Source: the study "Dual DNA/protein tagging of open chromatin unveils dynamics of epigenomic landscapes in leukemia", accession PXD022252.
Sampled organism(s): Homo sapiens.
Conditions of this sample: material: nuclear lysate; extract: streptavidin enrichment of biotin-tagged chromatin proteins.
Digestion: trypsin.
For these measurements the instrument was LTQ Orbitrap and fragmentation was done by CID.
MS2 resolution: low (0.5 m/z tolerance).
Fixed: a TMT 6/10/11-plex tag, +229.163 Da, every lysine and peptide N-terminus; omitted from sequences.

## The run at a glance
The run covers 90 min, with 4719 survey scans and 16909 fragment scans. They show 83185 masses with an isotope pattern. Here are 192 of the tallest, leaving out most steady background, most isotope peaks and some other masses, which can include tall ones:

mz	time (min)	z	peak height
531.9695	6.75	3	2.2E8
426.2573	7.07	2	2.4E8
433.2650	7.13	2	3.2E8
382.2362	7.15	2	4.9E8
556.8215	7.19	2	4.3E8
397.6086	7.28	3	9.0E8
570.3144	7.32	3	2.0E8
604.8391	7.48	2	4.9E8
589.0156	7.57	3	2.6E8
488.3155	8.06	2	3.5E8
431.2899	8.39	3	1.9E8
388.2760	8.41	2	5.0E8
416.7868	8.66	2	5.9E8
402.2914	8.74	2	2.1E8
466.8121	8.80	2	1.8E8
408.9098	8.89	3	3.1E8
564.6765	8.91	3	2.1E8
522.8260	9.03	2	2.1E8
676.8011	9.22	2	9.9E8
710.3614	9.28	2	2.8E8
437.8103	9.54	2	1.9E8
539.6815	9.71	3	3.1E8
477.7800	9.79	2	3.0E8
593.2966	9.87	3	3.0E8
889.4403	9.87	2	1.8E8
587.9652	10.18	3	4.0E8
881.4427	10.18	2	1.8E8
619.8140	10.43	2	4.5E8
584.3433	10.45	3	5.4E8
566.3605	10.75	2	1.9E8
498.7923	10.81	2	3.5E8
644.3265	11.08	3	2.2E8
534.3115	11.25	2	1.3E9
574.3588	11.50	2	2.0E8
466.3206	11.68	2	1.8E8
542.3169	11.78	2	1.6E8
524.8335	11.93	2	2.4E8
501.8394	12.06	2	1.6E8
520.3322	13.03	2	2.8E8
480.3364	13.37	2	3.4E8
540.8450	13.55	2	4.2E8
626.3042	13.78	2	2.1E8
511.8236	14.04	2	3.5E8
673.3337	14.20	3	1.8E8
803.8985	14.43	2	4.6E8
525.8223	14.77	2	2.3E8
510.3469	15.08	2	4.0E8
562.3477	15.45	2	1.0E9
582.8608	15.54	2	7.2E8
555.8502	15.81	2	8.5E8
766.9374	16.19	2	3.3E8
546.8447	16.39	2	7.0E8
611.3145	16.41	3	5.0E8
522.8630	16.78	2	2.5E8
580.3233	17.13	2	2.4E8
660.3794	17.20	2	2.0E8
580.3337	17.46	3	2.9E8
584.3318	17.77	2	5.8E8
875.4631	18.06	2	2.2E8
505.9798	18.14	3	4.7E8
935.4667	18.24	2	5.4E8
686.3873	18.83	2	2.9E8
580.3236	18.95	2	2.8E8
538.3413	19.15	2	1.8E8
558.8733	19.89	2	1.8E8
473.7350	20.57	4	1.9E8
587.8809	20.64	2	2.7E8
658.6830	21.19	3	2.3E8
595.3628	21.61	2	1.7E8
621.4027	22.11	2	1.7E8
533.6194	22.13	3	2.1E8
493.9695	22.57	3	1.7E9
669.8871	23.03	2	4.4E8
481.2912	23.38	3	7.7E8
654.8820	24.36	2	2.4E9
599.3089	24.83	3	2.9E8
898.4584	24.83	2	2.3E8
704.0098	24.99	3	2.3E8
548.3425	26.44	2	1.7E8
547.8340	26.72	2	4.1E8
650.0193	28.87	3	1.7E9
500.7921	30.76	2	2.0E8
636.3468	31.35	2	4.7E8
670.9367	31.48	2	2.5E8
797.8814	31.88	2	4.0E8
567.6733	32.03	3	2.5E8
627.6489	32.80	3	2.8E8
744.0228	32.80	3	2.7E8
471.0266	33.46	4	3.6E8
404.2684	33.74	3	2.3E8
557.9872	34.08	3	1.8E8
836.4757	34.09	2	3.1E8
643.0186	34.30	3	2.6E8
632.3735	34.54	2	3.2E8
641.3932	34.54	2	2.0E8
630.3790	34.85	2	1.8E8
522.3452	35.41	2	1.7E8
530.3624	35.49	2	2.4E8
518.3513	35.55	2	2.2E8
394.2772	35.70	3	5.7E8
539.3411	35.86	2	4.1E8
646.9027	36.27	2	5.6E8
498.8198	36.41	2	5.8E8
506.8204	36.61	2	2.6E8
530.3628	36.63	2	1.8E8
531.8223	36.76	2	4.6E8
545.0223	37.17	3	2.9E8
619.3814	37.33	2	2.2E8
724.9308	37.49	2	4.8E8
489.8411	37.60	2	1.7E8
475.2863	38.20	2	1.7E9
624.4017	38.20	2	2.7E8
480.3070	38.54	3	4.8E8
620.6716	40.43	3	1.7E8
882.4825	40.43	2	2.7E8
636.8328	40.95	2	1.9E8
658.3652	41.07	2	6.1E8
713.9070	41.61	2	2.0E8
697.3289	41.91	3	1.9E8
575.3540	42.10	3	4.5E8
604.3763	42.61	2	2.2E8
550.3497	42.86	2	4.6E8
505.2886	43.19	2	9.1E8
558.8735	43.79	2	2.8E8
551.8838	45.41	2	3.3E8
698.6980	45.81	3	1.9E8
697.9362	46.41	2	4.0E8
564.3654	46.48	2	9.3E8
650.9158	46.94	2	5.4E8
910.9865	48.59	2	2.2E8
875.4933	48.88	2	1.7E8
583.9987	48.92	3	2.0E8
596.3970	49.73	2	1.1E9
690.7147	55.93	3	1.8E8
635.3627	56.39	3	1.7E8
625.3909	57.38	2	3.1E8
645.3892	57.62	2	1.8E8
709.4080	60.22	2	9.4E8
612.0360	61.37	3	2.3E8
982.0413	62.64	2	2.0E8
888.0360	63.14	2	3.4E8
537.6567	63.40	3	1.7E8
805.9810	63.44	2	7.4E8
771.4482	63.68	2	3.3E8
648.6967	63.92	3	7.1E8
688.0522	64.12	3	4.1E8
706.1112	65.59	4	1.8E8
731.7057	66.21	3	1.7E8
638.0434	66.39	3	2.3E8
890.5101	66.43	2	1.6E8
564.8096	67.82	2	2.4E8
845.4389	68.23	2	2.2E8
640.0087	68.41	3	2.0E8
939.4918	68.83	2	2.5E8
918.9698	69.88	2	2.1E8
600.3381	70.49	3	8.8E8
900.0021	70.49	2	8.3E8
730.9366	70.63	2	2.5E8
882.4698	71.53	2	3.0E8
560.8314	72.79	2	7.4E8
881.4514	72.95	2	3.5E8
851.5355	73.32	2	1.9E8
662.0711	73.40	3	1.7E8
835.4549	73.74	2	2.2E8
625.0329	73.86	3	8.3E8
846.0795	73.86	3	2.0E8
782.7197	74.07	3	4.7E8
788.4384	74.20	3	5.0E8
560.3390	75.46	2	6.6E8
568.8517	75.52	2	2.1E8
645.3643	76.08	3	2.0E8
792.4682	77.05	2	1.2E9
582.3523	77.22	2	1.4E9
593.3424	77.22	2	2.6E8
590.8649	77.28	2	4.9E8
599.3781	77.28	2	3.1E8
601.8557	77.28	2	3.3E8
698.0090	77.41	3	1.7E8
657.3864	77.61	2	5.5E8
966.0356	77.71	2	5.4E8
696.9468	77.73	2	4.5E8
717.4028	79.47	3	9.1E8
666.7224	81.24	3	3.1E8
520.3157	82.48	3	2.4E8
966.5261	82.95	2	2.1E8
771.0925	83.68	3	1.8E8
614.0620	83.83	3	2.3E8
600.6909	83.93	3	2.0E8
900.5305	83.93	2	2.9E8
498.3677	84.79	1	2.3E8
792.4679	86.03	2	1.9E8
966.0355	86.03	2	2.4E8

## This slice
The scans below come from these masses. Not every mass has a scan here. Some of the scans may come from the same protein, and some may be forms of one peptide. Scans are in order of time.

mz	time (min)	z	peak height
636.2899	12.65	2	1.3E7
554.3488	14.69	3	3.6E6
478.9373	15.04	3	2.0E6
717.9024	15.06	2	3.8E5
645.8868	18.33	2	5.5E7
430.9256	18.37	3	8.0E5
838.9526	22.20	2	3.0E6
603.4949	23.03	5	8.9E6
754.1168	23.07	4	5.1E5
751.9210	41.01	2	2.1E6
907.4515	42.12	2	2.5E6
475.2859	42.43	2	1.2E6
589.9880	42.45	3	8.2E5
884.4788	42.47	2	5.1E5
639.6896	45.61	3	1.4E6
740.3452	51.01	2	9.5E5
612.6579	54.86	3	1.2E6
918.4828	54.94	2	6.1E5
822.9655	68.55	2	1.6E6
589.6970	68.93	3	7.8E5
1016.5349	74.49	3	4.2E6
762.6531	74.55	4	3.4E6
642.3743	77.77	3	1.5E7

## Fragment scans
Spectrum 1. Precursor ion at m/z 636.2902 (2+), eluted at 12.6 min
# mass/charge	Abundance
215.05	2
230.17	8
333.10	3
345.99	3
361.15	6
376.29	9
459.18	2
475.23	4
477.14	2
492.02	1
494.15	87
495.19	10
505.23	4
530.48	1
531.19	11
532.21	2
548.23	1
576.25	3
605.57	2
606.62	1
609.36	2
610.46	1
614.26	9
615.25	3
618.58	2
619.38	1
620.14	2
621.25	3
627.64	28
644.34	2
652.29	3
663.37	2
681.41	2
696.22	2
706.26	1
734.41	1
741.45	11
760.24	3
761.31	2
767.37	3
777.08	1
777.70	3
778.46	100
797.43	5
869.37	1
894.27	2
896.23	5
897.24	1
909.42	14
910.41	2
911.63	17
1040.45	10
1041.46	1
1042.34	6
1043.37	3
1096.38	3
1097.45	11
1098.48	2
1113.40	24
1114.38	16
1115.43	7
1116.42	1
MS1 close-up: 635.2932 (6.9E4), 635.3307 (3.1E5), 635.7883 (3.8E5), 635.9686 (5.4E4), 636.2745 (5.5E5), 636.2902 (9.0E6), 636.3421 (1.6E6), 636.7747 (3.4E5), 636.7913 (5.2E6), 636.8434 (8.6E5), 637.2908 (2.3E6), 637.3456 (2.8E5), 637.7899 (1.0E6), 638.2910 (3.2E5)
Peaks accounted for:
* 494.15 = y4
* 696.22 = y6
* 797.43 = y7
* 911.63 = y8
* 361.15 = b1
* 475.23 = b2
* 576.25 = b3
* 778.46 = b5
* 909.42 = b6
* 1040.45 = b7
* 1097.45 = b8
* 477.14 = y4-NH3
* 894.27 = y8-NH3
* 760.24 = b5-H2O
* 333.10 = a1
* 495.19 = y4 M+1
* 910.41 = b6 M+1
* 1041.46 = b7 M+1
* 1098.48 = b8 M+1
Candidate peptides:
* MNTSDMMGR | 0.99
Protein: AT-rich interactive domain-containing protein 1A (ARID1A, O14497)

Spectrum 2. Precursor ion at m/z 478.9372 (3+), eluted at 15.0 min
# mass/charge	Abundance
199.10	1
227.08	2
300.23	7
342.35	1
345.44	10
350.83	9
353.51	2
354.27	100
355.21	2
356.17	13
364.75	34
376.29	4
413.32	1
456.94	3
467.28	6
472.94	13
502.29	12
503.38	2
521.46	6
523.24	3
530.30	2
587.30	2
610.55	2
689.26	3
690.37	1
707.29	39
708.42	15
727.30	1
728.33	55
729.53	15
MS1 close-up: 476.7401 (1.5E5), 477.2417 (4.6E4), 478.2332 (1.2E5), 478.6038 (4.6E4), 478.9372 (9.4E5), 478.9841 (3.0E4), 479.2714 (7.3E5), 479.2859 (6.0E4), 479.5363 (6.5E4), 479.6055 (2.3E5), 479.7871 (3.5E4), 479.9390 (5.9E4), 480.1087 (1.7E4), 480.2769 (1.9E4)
Peaks accounted for:
* 376.29 = y1
* 523.24 = y2
* 610.55 = y3
* 707.29 = y4
* 354.27 = y4++
* 467.28 = y6++
* 502.29 = b3
* 300.23 = b4++
* 728.33 = b5
* 364.75 = b5++
* 456.94 = b7++
* 530.30 = b8++
* 345.44 = y4-H2O++
* 521.46 = b8-H2O++
* 356.17 = b5-H2O++ or b5-NH3++
* 472.94 = p-H2O+++
* 503.38 = b3 M+1
* 708.42 = y4 M+1
* 729.53 = b5 M+1
Candidate peptides:
* ASNPEPSFK | 0.99
Protein: BCL-6 corepressor (BCOR, Q6W2J9)

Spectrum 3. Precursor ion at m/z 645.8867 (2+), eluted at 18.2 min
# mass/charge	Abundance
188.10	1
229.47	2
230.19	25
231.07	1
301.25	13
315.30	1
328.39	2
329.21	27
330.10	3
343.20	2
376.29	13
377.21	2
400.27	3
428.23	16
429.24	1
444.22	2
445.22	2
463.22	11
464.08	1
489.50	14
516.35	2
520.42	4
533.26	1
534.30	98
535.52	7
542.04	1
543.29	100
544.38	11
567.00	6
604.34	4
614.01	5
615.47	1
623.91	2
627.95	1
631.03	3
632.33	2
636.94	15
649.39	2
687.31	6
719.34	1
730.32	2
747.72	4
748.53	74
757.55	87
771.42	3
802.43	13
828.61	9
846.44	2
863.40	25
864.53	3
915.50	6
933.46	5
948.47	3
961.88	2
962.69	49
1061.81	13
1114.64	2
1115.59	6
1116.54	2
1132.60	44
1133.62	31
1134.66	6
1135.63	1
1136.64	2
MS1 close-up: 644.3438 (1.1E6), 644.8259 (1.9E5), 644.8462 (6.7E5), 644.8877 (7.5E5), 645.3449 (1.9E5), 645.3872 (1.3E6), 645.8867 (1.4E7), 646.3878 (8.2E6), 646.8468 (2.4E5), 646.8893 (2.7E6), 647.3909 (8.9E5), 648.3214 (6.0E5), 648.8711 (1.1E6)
Peaks accounted for:
* 376.29 = y1
* 463.22 = y2
* 534.30 = y3
* 748.53 = y5
* 863.40 = y6
* 962.69 = y7
* 329.21 = b1
* 428.23 = b2
* 543.29 = b3
* 757.55 = b5
* 828.61 = b6
* 915.50 = b7
* 445.22 = y2-H2O
* 516.35 = y3-H2O
* 846.44 = y6-NH3
* 301.25 = a1
* 400.27 = a2
* 636.94 = p-H2O++
* 377.21 = y1 M+1
* 429.24 = b2 M+1
* 464.08 = y2 M+1
* 544.38 = b3 M+1
* 864.53 = y6 M+1
Candidate peptides:
* VVDVDASK | 0.99
Protein: BCL-6 corepressor (BCOR, Q6W2J9)

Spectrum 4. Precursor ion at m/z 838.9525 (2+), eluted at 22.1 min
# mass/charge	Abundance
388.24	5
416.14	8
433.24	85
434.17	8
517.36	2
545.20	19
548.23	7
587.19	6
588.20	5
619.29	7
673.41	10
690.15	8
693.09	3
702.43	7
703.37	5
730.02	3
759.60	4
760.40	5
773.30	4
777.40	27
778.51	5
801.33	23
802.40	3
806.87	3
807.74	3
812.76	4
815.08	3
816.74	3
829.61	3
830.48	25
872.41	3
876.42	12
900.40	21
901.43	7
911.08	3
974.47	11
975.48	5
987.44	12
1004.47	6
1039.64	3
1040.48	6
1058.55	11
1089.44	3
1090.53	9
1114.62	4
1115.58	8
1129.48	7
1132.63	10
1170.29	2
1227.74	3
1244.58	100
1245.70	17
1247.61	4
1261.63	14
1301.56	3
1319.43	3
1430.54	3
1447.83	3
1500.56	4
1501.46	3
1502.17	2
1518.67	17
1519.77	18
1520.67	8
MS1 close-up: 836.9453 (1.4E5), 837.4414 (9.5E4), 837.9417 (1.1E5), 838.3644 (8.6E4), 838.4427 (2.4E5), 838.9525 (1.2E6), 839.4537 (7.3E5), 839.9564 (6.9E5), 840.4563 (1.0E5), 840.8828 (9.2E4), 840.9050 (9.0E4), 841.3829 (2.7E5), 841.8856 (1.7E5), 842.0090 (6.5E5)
Peaks accounted for:
* 433.24 = y2
* 548.23 = y3
* 619.29 = y4
* 690.15 = y5
* 777.40 = y6
* 876.42 = y7
* 1004.47 = y8
* 1132.63 = y9
* 1261.63 = y10
* 416.14 = b1
* 545.20 = b2
* 673.41 = b3
* 801.33 = b4
* 900.40 = b5
* 987.44 = b6
* 1058.55 = b7
* 1129.48 = b8
* 1244.58 = b9
* 1301.56 = b10
* 760.40 = y6-NH3
* 1114.62 = y9-H2O
* 1115.58 = y9-NH3
* 1040.48 = b7-H2O
* 388.24 = a1
* 517.36 = a2
* 773.30 = a4
* 872.41 = a5
* 434.17 = y2 M+1
* 778.51 = y6 M+1
* 802.40 = b4 M+1
* 901.43 = b5 M+1
* 1245.70 = b9 M+1
Candidate peptides:
* WEQQVSAADGK | 0.99
Protein: BCL-6 corepressor (BCOR, Q6W2J9)

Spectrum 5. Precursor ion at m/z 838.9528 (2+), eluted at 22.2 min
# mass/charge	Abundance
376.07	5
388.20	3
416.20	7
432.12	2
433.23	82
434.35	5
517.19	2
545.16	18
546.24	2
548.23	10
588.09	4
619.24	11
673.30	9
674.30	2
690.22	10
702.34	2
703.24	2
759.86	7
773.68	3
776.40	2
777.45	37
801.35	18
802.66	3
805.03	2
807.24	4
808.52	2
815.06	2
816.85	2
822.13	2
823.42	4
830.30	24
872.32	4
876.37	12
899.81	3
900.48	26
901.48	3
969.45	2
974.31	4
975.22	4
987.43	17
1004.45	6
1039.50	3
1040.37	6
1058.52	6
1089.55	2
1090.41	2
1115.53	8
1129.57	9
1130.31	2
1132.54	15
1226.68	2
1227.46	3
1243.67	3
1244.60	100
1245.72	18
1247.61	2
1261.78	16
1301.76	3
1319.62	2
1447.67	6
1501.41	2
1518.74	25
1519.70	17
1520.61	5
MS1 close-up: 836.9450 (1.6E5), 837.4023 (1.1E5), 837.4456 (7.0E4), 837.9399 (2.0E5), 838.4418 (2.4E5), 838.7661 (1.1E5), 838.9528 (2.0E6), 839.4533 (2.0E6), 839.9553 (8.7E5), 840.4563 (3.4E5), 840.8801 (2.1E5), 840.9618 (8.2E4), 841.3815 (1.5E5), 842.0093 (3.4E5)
The same precursor as scan 4 and at about the same time. Shared peaks include that scan's y3, y4, y5, y6, y7, y8, y9 and y10.
Peaks accounted for:
* 433.23 = y2
* 548.23 = y3
* 619.24 = y4
* 690.22 = y5
* 777.45 = y6
* 876.37 = y7
* 1004.45 = y8
* 1132.54 = y9
* 1261.78 = y10
* 545.16 = b2
* 673.30 = b3
* 801.35 = b4
* 900.48 = b5
* 987.43 = b6
* 1058.52 = b7
* 1129.57 = b8
* 1244.60 = b9
* 1115.53 = y9-NH3
* 1243.67 = y10-H2O
* 969.45 = b6-H2O
* 1226.68 = b9-H2O
* 1227.46 = b9-NH3
* 388.20 = a1
* 517.19 = a2
* 434.35 = y2 M+1
* 546.24 = b2 M+1
* 674.30 = b3 M+1
* 901.48 = b5 M+1
* 1245.72 = b9 M+1
Candidate peptides:
* WEQQVSAADGK | 0.99
Protein: BCL-6 corepressor (BCOR, Q6W2J9)

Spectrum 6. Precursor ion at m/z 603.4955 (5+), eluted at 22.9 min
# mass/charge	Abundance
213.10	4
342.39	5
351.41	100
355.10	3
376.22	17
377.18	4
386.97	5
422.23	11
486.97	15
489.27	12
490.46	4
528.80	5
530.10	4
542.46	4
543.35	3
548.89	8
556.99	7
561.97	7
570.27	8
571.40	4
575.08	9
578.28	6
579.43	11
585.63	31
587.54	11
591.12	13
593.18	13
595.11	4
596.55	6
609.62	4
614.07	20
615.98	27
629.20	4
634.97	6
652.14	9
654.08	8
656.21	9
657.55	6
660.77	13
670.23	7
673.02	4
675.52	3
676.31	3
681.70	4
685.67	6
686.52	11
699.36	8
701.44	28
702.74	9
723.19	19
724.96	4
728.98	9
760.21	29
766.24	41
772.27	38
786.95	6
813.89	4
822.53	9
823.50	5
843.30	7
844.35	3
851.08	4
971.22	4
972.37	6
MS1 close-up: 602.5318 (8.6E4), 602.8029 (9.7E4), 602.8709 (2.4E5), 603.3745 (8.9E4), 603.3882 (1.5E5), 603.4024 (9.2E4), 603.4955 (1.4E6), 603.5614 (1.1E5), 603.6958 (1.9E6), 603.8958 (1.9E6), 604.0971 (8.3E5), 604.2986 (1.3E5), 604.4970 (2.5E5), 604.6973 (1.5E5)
Peaks accounted for:
* 376.22 = y1
* 489.27 = y2
* 701.44 = y4
* 351.41 = y4++
* 585.63 = y10++
* 614.07 = y11++
* 772.27 = b5
* 843.30 = b6
* 422.23 = b6++
* 972.37 = b7
* 615.98 = b10++
* 786.95 = b16++
* 822.53 = b17++
* 377.18 = y1 M+1
* 490.46 = y2 M+1
* 844.35 = b6 M+1
Candidate peptides:
* ELQDGAESNGGGGGGGAGSGGGPGAEPDLK | 0.90
Protein: AT-rich interactive domain-containing protein 1A (ARID1A, O14497)

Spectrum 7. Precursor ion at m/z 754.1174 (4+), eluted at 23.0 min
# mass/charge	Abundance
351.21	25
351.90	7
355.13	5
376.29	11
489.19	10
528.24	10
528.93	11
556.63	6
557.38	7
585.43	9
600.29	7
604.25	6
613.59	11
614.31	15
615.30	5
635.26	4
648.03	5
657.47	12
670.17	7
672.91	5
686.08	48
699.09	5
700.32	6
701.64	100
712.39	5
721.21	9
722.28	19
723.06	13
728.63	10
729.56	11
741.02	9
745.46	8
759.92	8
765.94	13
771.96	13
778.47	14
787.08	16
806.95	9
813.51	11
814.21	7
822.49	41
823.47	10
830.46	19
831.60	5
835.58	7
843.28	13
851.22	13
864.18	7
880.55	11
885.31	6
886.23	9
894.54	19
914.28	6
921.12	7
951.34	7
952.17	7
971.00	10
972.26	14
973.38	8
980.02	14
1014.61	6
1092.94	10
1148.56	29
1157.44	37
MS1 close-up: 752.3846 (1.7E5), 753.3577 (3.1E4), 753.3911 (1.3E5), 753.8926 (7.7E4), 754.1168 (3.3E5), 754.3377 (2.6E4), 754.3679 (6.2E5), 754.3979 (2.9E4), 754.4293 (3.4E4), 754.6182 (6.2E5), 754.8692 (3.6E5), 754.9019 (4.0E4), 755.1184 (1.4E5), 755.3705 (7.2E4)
The same neutral mass as scan 6, in a different charge state and at about the same time. The peaks in common include that scan's b6, b7, b16++, b17++, y1, y2, y4++ and y10++.
Peaks accounted for:
* 376.29 = y1
* 489.19 = y2
* 604.25 = y3
* 351.21 = y4++
* 830.46 = y5
* 528.24 = y8++
* 585.43 = y10++
* 657.47 = y12++
* 686.08 = y13++
* 778.47 = y16++
* 806.95 = y17++
* 835.58 = y18++
* 864.18 = y19++
* 921.12 = y21++
* 600.29 = b3
* 843.28 = b6
* 972.26 = b7
* 787.08 = b16++
* 822.49 = b17++
* 851.22 = b18++
* 894.54 = b19++
* 951.34 = b21++
* 980.02 = b22++
* 1092.94 = b25++
* 1157.44 = b26++
* 741.02 = y15-H2O++
* 885.31 = b19-H2O++
* 971.00 = b22-H2O++
* 701.64 = y4 or b13++
* 813.51 = b17-H2O++ or y5-NH3
* 831.60 = y5 M+1
* 973.38 = b7 M+1
Candidate peptides:
* ELQDGAESNGGGGGGGAGSGGGPGAEPDLK | 0.99
Protein: AT-rich interactive domain-containing protein 1A (ARID1A, O14497)

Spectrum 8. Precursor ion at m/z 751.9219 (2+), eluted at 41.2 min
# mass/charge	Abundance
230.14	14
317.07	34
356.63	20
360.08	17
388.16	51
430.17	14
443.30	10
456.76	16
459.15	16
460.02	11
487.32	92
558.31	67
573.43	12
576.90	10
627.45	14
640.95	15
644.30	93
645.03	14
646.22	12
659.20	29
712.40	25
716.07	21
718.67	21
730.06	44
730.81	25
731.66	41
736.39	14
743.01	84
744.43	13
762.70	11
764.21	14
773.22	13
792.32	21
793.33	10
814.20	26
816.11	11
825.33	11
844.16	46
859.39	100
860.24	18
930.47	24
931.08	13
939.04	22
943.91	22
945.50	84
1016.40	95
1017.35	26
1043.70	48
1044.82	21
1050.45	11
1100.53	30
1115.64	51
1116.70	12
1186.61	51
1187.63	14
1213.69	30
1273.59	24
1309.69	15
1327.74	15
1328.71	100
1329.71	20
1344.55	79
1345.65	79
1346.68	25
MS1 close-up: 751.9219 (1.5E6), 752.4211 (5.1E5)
Peaks accounted for:
* 573.43 = y5
* 644.30 = y6
* 773.22 = y7
* 844.16 = y8
* 945.50 = y9
* 1016.40 = y10
* 1115.64 = y11
* 1186.61 = y12
* 317.07 = b1
* 388.16 = b2
* 487.32 = b3
* 558.31 = b4
* 659.20 = b5
* 859.39 = b7
* 930.47 = b8
* 1043.70 = b9
* 1100.53 = b10
* 1213.69 = b11
* 1328.71 = b12
* 712.40 = b6-H2O
* 360.08 = a2
* 459.15 = a3
* 743.01 = p-H2O++
* 860.24 = b7 M+1
* 1017.35 = y10 M+1
* 1044.82 = b9 M+1
* 1116.70 = y11 M+1
* 1187.63 = y12 M+1
* 1329.71 = b12 M+1
Candidate peptides:
* SAVATAEALGLDR | 0.99
Protein: BCL-6 corepressor (BCOR, Q6W2J9)

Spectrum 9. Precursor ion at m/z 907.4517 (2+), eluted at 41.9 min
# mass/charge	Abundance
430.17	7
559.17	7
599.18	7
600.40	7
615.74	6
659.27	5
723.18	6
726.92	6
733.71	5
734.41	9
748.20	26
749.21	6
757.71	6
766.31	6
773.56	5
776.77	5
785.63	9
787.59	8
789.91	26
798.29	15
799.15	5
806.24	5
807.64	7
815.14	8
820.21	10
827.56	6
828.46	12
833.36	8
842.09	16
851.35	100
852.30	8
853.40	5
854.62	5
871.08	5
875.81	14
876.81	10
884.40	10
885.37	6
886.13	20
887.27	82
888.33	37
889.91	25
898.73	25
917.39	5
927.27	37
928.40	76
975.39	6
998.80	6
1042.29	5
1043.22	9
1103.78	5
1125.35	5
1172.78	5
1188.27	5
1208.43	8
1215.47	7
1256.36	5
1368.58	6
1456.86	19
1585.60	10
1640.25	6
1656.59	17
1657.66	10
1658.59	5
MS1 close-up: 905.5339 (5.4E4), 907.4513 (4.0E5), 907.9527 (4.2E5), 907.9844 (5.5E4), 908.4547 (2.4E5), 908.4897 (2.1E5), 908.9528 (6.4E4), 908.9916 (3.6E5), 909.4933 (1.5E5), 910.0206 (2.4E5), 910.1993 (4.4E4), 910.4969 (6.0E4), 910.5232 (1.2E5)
Peaks accounted for: none
Candidate peptides: no reliable match

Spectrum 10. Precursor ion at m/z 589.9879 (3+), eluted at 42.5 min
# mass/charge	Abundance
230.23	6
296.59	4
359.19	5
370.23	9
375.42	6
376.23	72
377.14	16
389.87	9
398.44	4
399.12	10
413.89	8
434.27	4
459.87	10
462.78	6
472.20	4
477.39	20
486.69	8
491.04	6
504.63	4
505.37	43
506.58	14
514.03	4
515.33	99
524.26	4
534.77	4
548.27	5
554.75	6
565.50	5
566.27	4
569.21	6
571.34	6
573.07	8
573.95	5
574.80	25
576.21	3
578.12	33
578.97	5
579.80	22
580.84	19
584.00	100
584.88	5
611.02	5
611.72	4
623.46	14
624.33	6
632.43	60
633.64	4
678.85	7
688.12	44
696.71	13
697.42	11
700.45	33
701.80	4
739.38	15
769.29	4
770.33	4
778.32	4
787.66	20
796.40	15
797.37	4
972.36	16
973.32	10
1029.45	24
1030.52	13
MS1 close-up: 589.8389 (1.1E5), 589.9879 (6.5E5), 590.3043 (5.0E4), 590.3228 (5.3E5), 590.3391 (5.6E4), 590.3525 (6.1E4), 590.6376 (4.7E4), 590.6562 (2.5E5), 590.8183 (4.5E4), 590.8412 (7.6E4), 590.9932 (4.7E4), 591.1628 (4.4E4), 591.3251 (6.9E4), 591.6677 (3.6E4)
Peaks accounted for:
* 376.23 = y1
* 505.37 = y2
* 739.38 = y4
* 370.23 = y4++
* 796.40 = y5
* 462.78 = y6++
* 534.77 = y8++
* 472.20 = b2
* 700.45 = b4
* 972.36 = b7
* 486.69 = b7++
* 1029.45 = b8
* 515.33 = b8++
* 632.43 = b10++
* 778.32 = y5-H2O
* 569.21 = b3-H2O
* 579.80 = b9-H2O++
* 623.46 = b10-H2O++
* 688.12 = b11-H2O++
* 696.71 = b11++ or y11-H2O++
* 584.00 = p-H2O+++
* 377.14 = y1 M+1
* 797.37 = y5 M+1
* 973.32 = b7 M+1
* 1030.52 = b8 M+1
Candidate peptides:
* ELDLSGQGFSEK | 0.99
Protein: F-box/LRR-repeat protein 6 (FBXL6, Q8N531)

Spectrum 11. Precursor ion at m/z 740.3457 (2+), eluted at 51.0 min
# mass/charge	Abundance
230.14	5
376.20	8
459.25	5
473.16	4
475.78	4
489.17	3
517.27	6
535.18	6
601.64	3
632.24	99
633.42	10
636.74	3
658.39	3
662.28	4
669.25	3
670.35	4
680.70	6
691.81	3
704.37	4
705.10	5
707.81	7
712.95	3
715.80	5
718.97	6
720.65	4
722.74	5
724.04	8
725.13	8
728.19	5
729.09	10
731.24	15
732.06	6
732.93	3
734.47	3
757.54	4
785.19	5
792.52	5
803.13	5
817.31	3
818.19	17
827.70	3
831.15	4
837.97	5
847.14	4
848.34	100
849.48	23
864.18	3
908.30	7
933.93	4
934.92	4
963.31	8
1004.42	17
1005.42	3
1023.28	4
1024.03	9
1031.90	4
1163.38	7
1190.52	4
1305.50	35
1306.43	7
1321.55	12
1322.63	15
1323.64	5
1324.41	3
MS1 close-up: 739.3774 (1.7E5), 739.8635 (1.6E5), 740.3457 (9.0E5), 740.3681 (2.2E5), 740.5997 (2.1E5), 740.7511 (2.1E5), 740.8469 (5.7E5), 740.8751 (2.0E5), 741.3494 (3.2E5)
Peaks accounted for:
* 662.28 = y4
* 848.34 = y5
* 963.31 = y6
* 1163.38 = y8
* 517.27 = b3
* 632.24 = b4
* 818.19 = b5
* 1004.42 = b6
* 1190.52 = b7
* 1305.50 = b8
* 489.17 = a3
* 731.24 = p-H2O++
* 633.42 = b4 M+1
* 849.48 = y5 M+1
* 1005.42 = b6 M+1
* 1306.43 = b8 M+1
Candidate peptides:
* SAEDWWWDR | 0.99
Protein: F-box/LRR-repeat protein 6 (FBXL6, Q8N531)

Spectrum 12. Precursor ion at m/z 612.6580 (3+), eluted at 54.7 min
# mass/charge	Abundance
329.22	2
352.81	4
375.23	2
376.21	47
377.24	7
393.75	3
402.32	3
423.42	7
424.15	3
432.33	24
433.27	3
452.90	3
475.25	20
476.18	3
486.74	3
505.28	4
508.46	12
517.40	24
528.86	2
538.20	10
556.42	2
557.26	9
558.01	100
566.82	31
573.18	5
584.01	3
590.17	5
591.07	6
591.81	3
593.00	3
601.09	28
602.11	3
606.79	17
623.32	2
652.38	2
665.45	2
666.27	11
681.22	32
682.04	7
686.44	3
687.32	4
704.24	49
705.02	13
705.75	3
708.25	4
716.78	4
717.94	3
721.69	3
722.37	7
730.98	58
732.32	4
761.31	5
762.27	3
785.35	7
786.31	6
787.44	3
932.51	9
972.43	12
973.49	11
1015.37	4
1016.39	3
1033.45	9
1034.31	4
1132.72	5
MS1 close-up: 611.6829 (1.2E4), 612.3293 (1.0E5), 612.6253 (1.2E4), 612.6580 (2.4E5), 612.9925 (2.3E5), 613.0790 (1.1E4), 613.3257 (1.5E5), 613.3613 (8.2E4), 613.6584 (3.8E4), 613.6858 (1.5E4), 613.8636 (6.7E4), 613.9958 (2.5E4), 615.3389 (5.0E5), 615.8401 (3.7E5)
Peaks accounted for:
* 376.21 = y1
* 475.25 = y2
* 704.24 = y4
* 452.90 = y6++
* 573.18 = b3
* 785.35 = b5
* 932.51 = b6
* 1033.45 = b7
* 566.82 = b8++
* 681.22 = b10++
* 730.98 = b11++
* 686.44 = y4-H2O
* 687.32 = y4-NH3
* 652.38 = b4-H2O
* 508.46 = b7-H2O++
* 558.01 = b8-H2O++
* 517.40 = b7++ or y7-H2O++
* 606.79 = p-H2O+++
* 377.24 = y1 M+1
* 476.18 = y2 M+1
* 1034.31 = b7 M+1
Candidate peptides:
* MPDPDFTVNDVK | 0.99
Protein: Lysine-specific demethylase 2A (KDM2A, Q9Y2K7)

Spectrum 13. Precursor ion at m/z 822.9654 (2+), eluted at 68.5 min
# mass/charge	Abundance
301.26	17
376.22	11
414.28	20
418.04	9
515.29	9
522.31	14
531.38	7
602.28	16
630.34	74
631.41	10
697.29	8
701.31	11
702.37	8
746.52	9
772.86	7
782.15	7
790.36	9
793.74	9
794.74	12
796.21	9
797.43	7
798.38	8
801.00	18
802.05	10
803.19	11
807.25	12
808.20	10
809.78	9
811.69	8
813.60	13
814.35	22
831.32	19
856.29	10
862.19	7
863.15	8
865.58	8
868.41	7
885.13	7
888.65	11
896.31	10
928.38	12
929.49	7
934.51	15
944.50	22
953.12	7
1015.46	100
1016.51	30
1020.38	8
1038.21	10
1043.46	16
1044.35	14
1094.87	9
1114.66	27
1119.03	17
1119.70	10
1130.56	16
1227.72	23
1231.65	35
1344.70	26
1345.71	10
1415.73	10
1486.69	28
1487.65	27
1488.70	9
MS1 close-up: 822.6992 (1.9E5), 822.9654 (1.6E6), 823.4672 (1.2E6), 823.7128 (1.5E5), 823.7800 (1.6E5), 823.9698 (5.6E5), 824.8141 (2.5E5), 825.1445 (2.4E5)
Peaks accounted for:
* 531.38 = y4
* 602.28 = y5
* 701.31 = y6
* 928.38 = y8
* 1015.46 = y9
* 1130.56 = y10
* 1231.65 = y11
* 1344.70 = y12
* 301.26 = b1
* 414.28 = b2
* 515.29 = b3
* 630.34 = b4
* 831.32 = b6
* 944.50 = b7
* 1043.46 = b8
* 1114.66 = b9
* 1227.72 = b10
* 631.41 = b4 M+1
* 929.49 = y8 M+1
* 1016.51 = y9 M+1
* 1345.71 = y12 M+1
Candidate peptides:
* ALTDSNIVAIWGR | 0.99
Protein: Leucine-rich repeat and WD repeat-containing protein 1 (LRWD1, Q9UFC0)

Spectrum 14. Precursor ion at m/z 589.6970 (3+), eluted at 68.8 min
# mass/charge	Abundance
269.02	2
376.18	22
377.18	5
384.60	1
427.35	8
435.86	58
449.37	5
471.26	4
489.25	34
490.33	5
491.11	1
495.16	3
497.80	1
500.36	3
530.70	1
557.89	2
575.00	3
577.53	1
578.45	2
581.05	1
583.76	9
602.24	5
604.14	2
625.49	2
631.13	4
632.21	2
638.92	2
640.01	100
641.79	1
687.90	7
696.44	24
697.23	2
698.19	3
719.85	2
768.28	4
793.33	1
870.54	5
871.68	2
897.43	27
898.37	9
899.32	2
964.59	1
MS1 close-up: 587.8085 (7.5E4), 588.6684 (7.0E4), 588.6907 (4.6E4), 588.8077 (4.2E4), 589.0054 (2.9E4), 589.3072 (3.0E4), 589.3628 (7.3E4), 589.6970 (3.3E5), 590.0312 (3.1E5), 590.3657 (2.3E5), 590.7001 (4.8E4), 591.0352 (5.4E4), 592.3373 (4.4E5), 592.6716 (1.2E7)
Peaks accounted for:
* 376.18 = y1
* 489.25 = y2
* 602.24 = y3
* 870.54 = y6
* 435.86 = y6++
* 500.36 = y7++
* 768.28 = b5
* 897.43 = b6
* 449.37 = b6++
* 640.01 = b10++
* 696.44 = b11++ or y11-H2O++
* 377.18 = y1 M+1
* 490.33 = y2 M+1
* 871.68 = y6 M+1
* 898.37 = b6 M+1
Candidate peptides:
* QLPSIEPGNLLK | 0.99
Protein: DNA helicase B (HELB, Q8NG08)

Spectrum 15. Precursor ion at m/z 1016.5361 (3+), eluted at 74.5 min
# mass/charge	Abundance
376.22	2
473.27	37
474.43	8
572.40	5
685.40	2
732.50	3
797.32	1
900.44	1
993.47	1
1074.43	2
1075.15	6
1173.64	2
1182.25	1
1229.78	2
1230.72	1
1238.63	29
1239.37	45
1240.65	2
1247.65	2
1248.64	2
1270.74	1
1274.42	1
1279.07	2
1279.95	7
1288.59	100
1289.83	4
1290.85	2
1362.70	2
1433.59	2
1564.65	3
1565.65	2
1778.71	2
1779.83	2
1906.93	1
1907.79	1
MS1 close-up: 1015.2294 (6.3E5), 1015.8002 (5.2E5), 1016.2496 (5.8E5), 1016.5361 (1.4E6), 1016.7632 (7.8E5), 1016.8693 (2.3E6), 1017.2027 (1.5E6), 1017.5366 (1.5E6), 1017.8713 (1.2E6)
Peaks accounted for:
* 376.22 = y1
* 473.27 = y2
* 572.40 = y3
* 685.40 = y4
* 732.50 = b5
* 1247.65 = b10
* 1362.70 = b11
* 1433.59 = b12
* 1564.65 = b13
* 1778.71 = b15
* 1906.93 = b16
* 1074.43 = b18++
* 1238.63 = b21++
* 1288.59 = b22++
* 474.43 = y2 M+1
* 1248.64 = b10 M+1
* 1565.65 = b13 M+1
* 1779.83 = b15 M+1
* 1907.79 = b16 M+1
Candidate peptides:
* TSQSVSGEEIDAMDVQQLSQIVPK | 0.99
Protein: Calcium-transporting ATPase type 2C member 1 (ATP2C1, P98194)

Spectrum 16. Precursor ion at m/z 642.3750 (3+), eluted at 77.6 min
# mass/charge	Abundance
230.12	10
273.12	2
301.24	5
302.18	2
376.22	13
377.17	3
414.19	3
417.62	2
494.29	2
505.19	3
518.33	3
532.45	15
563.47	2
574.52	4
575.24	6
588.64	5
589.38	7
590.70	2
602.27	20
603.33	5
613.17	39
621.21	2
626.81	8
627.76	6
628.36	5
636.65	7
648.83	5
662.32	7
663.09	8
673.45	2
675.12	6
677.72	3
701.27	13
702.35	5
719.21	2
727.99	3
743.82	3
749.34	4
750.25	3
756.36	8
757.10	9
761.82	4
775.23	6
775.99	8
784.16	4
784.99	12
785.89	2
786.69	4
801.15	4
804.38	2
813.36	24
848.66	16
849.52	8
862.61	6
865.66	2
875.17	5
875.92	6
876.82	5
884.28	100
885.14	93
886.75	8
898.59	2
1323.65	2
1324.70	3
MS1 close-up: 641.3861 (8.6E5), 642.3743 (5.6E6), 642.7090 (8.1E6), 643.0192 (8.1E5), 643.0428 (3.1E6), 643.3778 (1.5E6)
Peaks accounted for: none
Candidate peptides: none found

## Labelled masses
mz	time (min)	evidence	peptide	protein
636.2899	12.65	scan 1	MNTSDMMGR	ARID1A
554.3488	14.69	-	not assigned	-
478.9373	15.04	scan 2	ASNPEPSFK	BCOR
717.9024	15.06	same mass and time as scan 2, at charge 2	ASNPEPSFK	BCOR
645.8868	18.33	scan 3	VVDVDASK	BCOR
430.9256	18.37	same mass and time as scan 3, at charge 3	VVDVDASK	BCOR
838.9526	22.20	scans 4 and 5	WEQQVSAADGK	BCOR
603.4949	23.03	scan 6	ELQDGAESNGGGGGGGAGSGGGPGAEPDLK	ARID1A
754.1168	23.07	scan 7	ELQDGAESNGGGGGGGAGSGGGPGAEPDLK	ARID1A
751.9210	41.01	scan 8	SAVATAEALGLDR	BCOR
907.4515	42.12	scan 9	not assigned	-
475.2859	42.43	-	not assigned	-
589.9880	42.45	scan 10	ELDLSGQGFSEK	FBXL6
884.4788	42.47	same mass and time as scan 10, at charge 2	ELDLSGQGFSEK	FBXL6
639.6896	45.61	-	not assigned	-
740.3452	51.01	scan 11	SAEDWWWDR	FBXL6
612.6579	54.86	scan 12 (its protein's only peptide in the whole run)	MPDPDFTVNDVK	KDM2A (rests on one peptide)
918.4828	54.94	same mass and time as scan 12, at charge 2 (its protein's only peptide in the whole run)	MPDPDFTVNDVK	KDM2A (rests on one peptide)
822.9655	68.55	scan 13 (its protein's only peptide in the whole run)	ALTDSNIVAIWGR	LRWD1 (rests on one peptide)
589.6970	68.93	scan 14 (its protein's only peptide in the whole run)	QLPSIEPGNLLK	HELB (rests on one peptide)
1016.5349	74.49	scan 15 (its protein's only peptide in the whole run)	TSQSVSGEEIDAMDVQQLSQIVPK	ATP2C1 (rests on one peptide)
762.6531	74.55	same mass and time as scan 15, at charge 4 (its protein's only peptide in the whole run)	TSQSVSGEEIDAMDVQQLSQIVPK	ATP2C1 (rests on one peptide)
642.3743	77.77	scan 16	not assigned	-

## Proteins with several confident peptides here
- Scans 1, 6 and 7: 2 peptides of AT-rich interactive domain-containing protein 1A (ARID1A, O14497). These scans cover residues 72-101 and 1215-1223 of its 2285 residues.
- Scans 2, 3, 4, 5 and 8: 4 peptides of BCL-6 corepressor (BCOR, Q6W2J9). These scans cover residues 158-170, 447-454, 619-627 and 1218-1228 of its 1755 residues.
- Scans 10 and 11: 2 peptides of F-box/LRR-repeat protein 6 (FBXL6, Q8N531). These scans cover residues 21-29 and 444-455 of its 539 residues.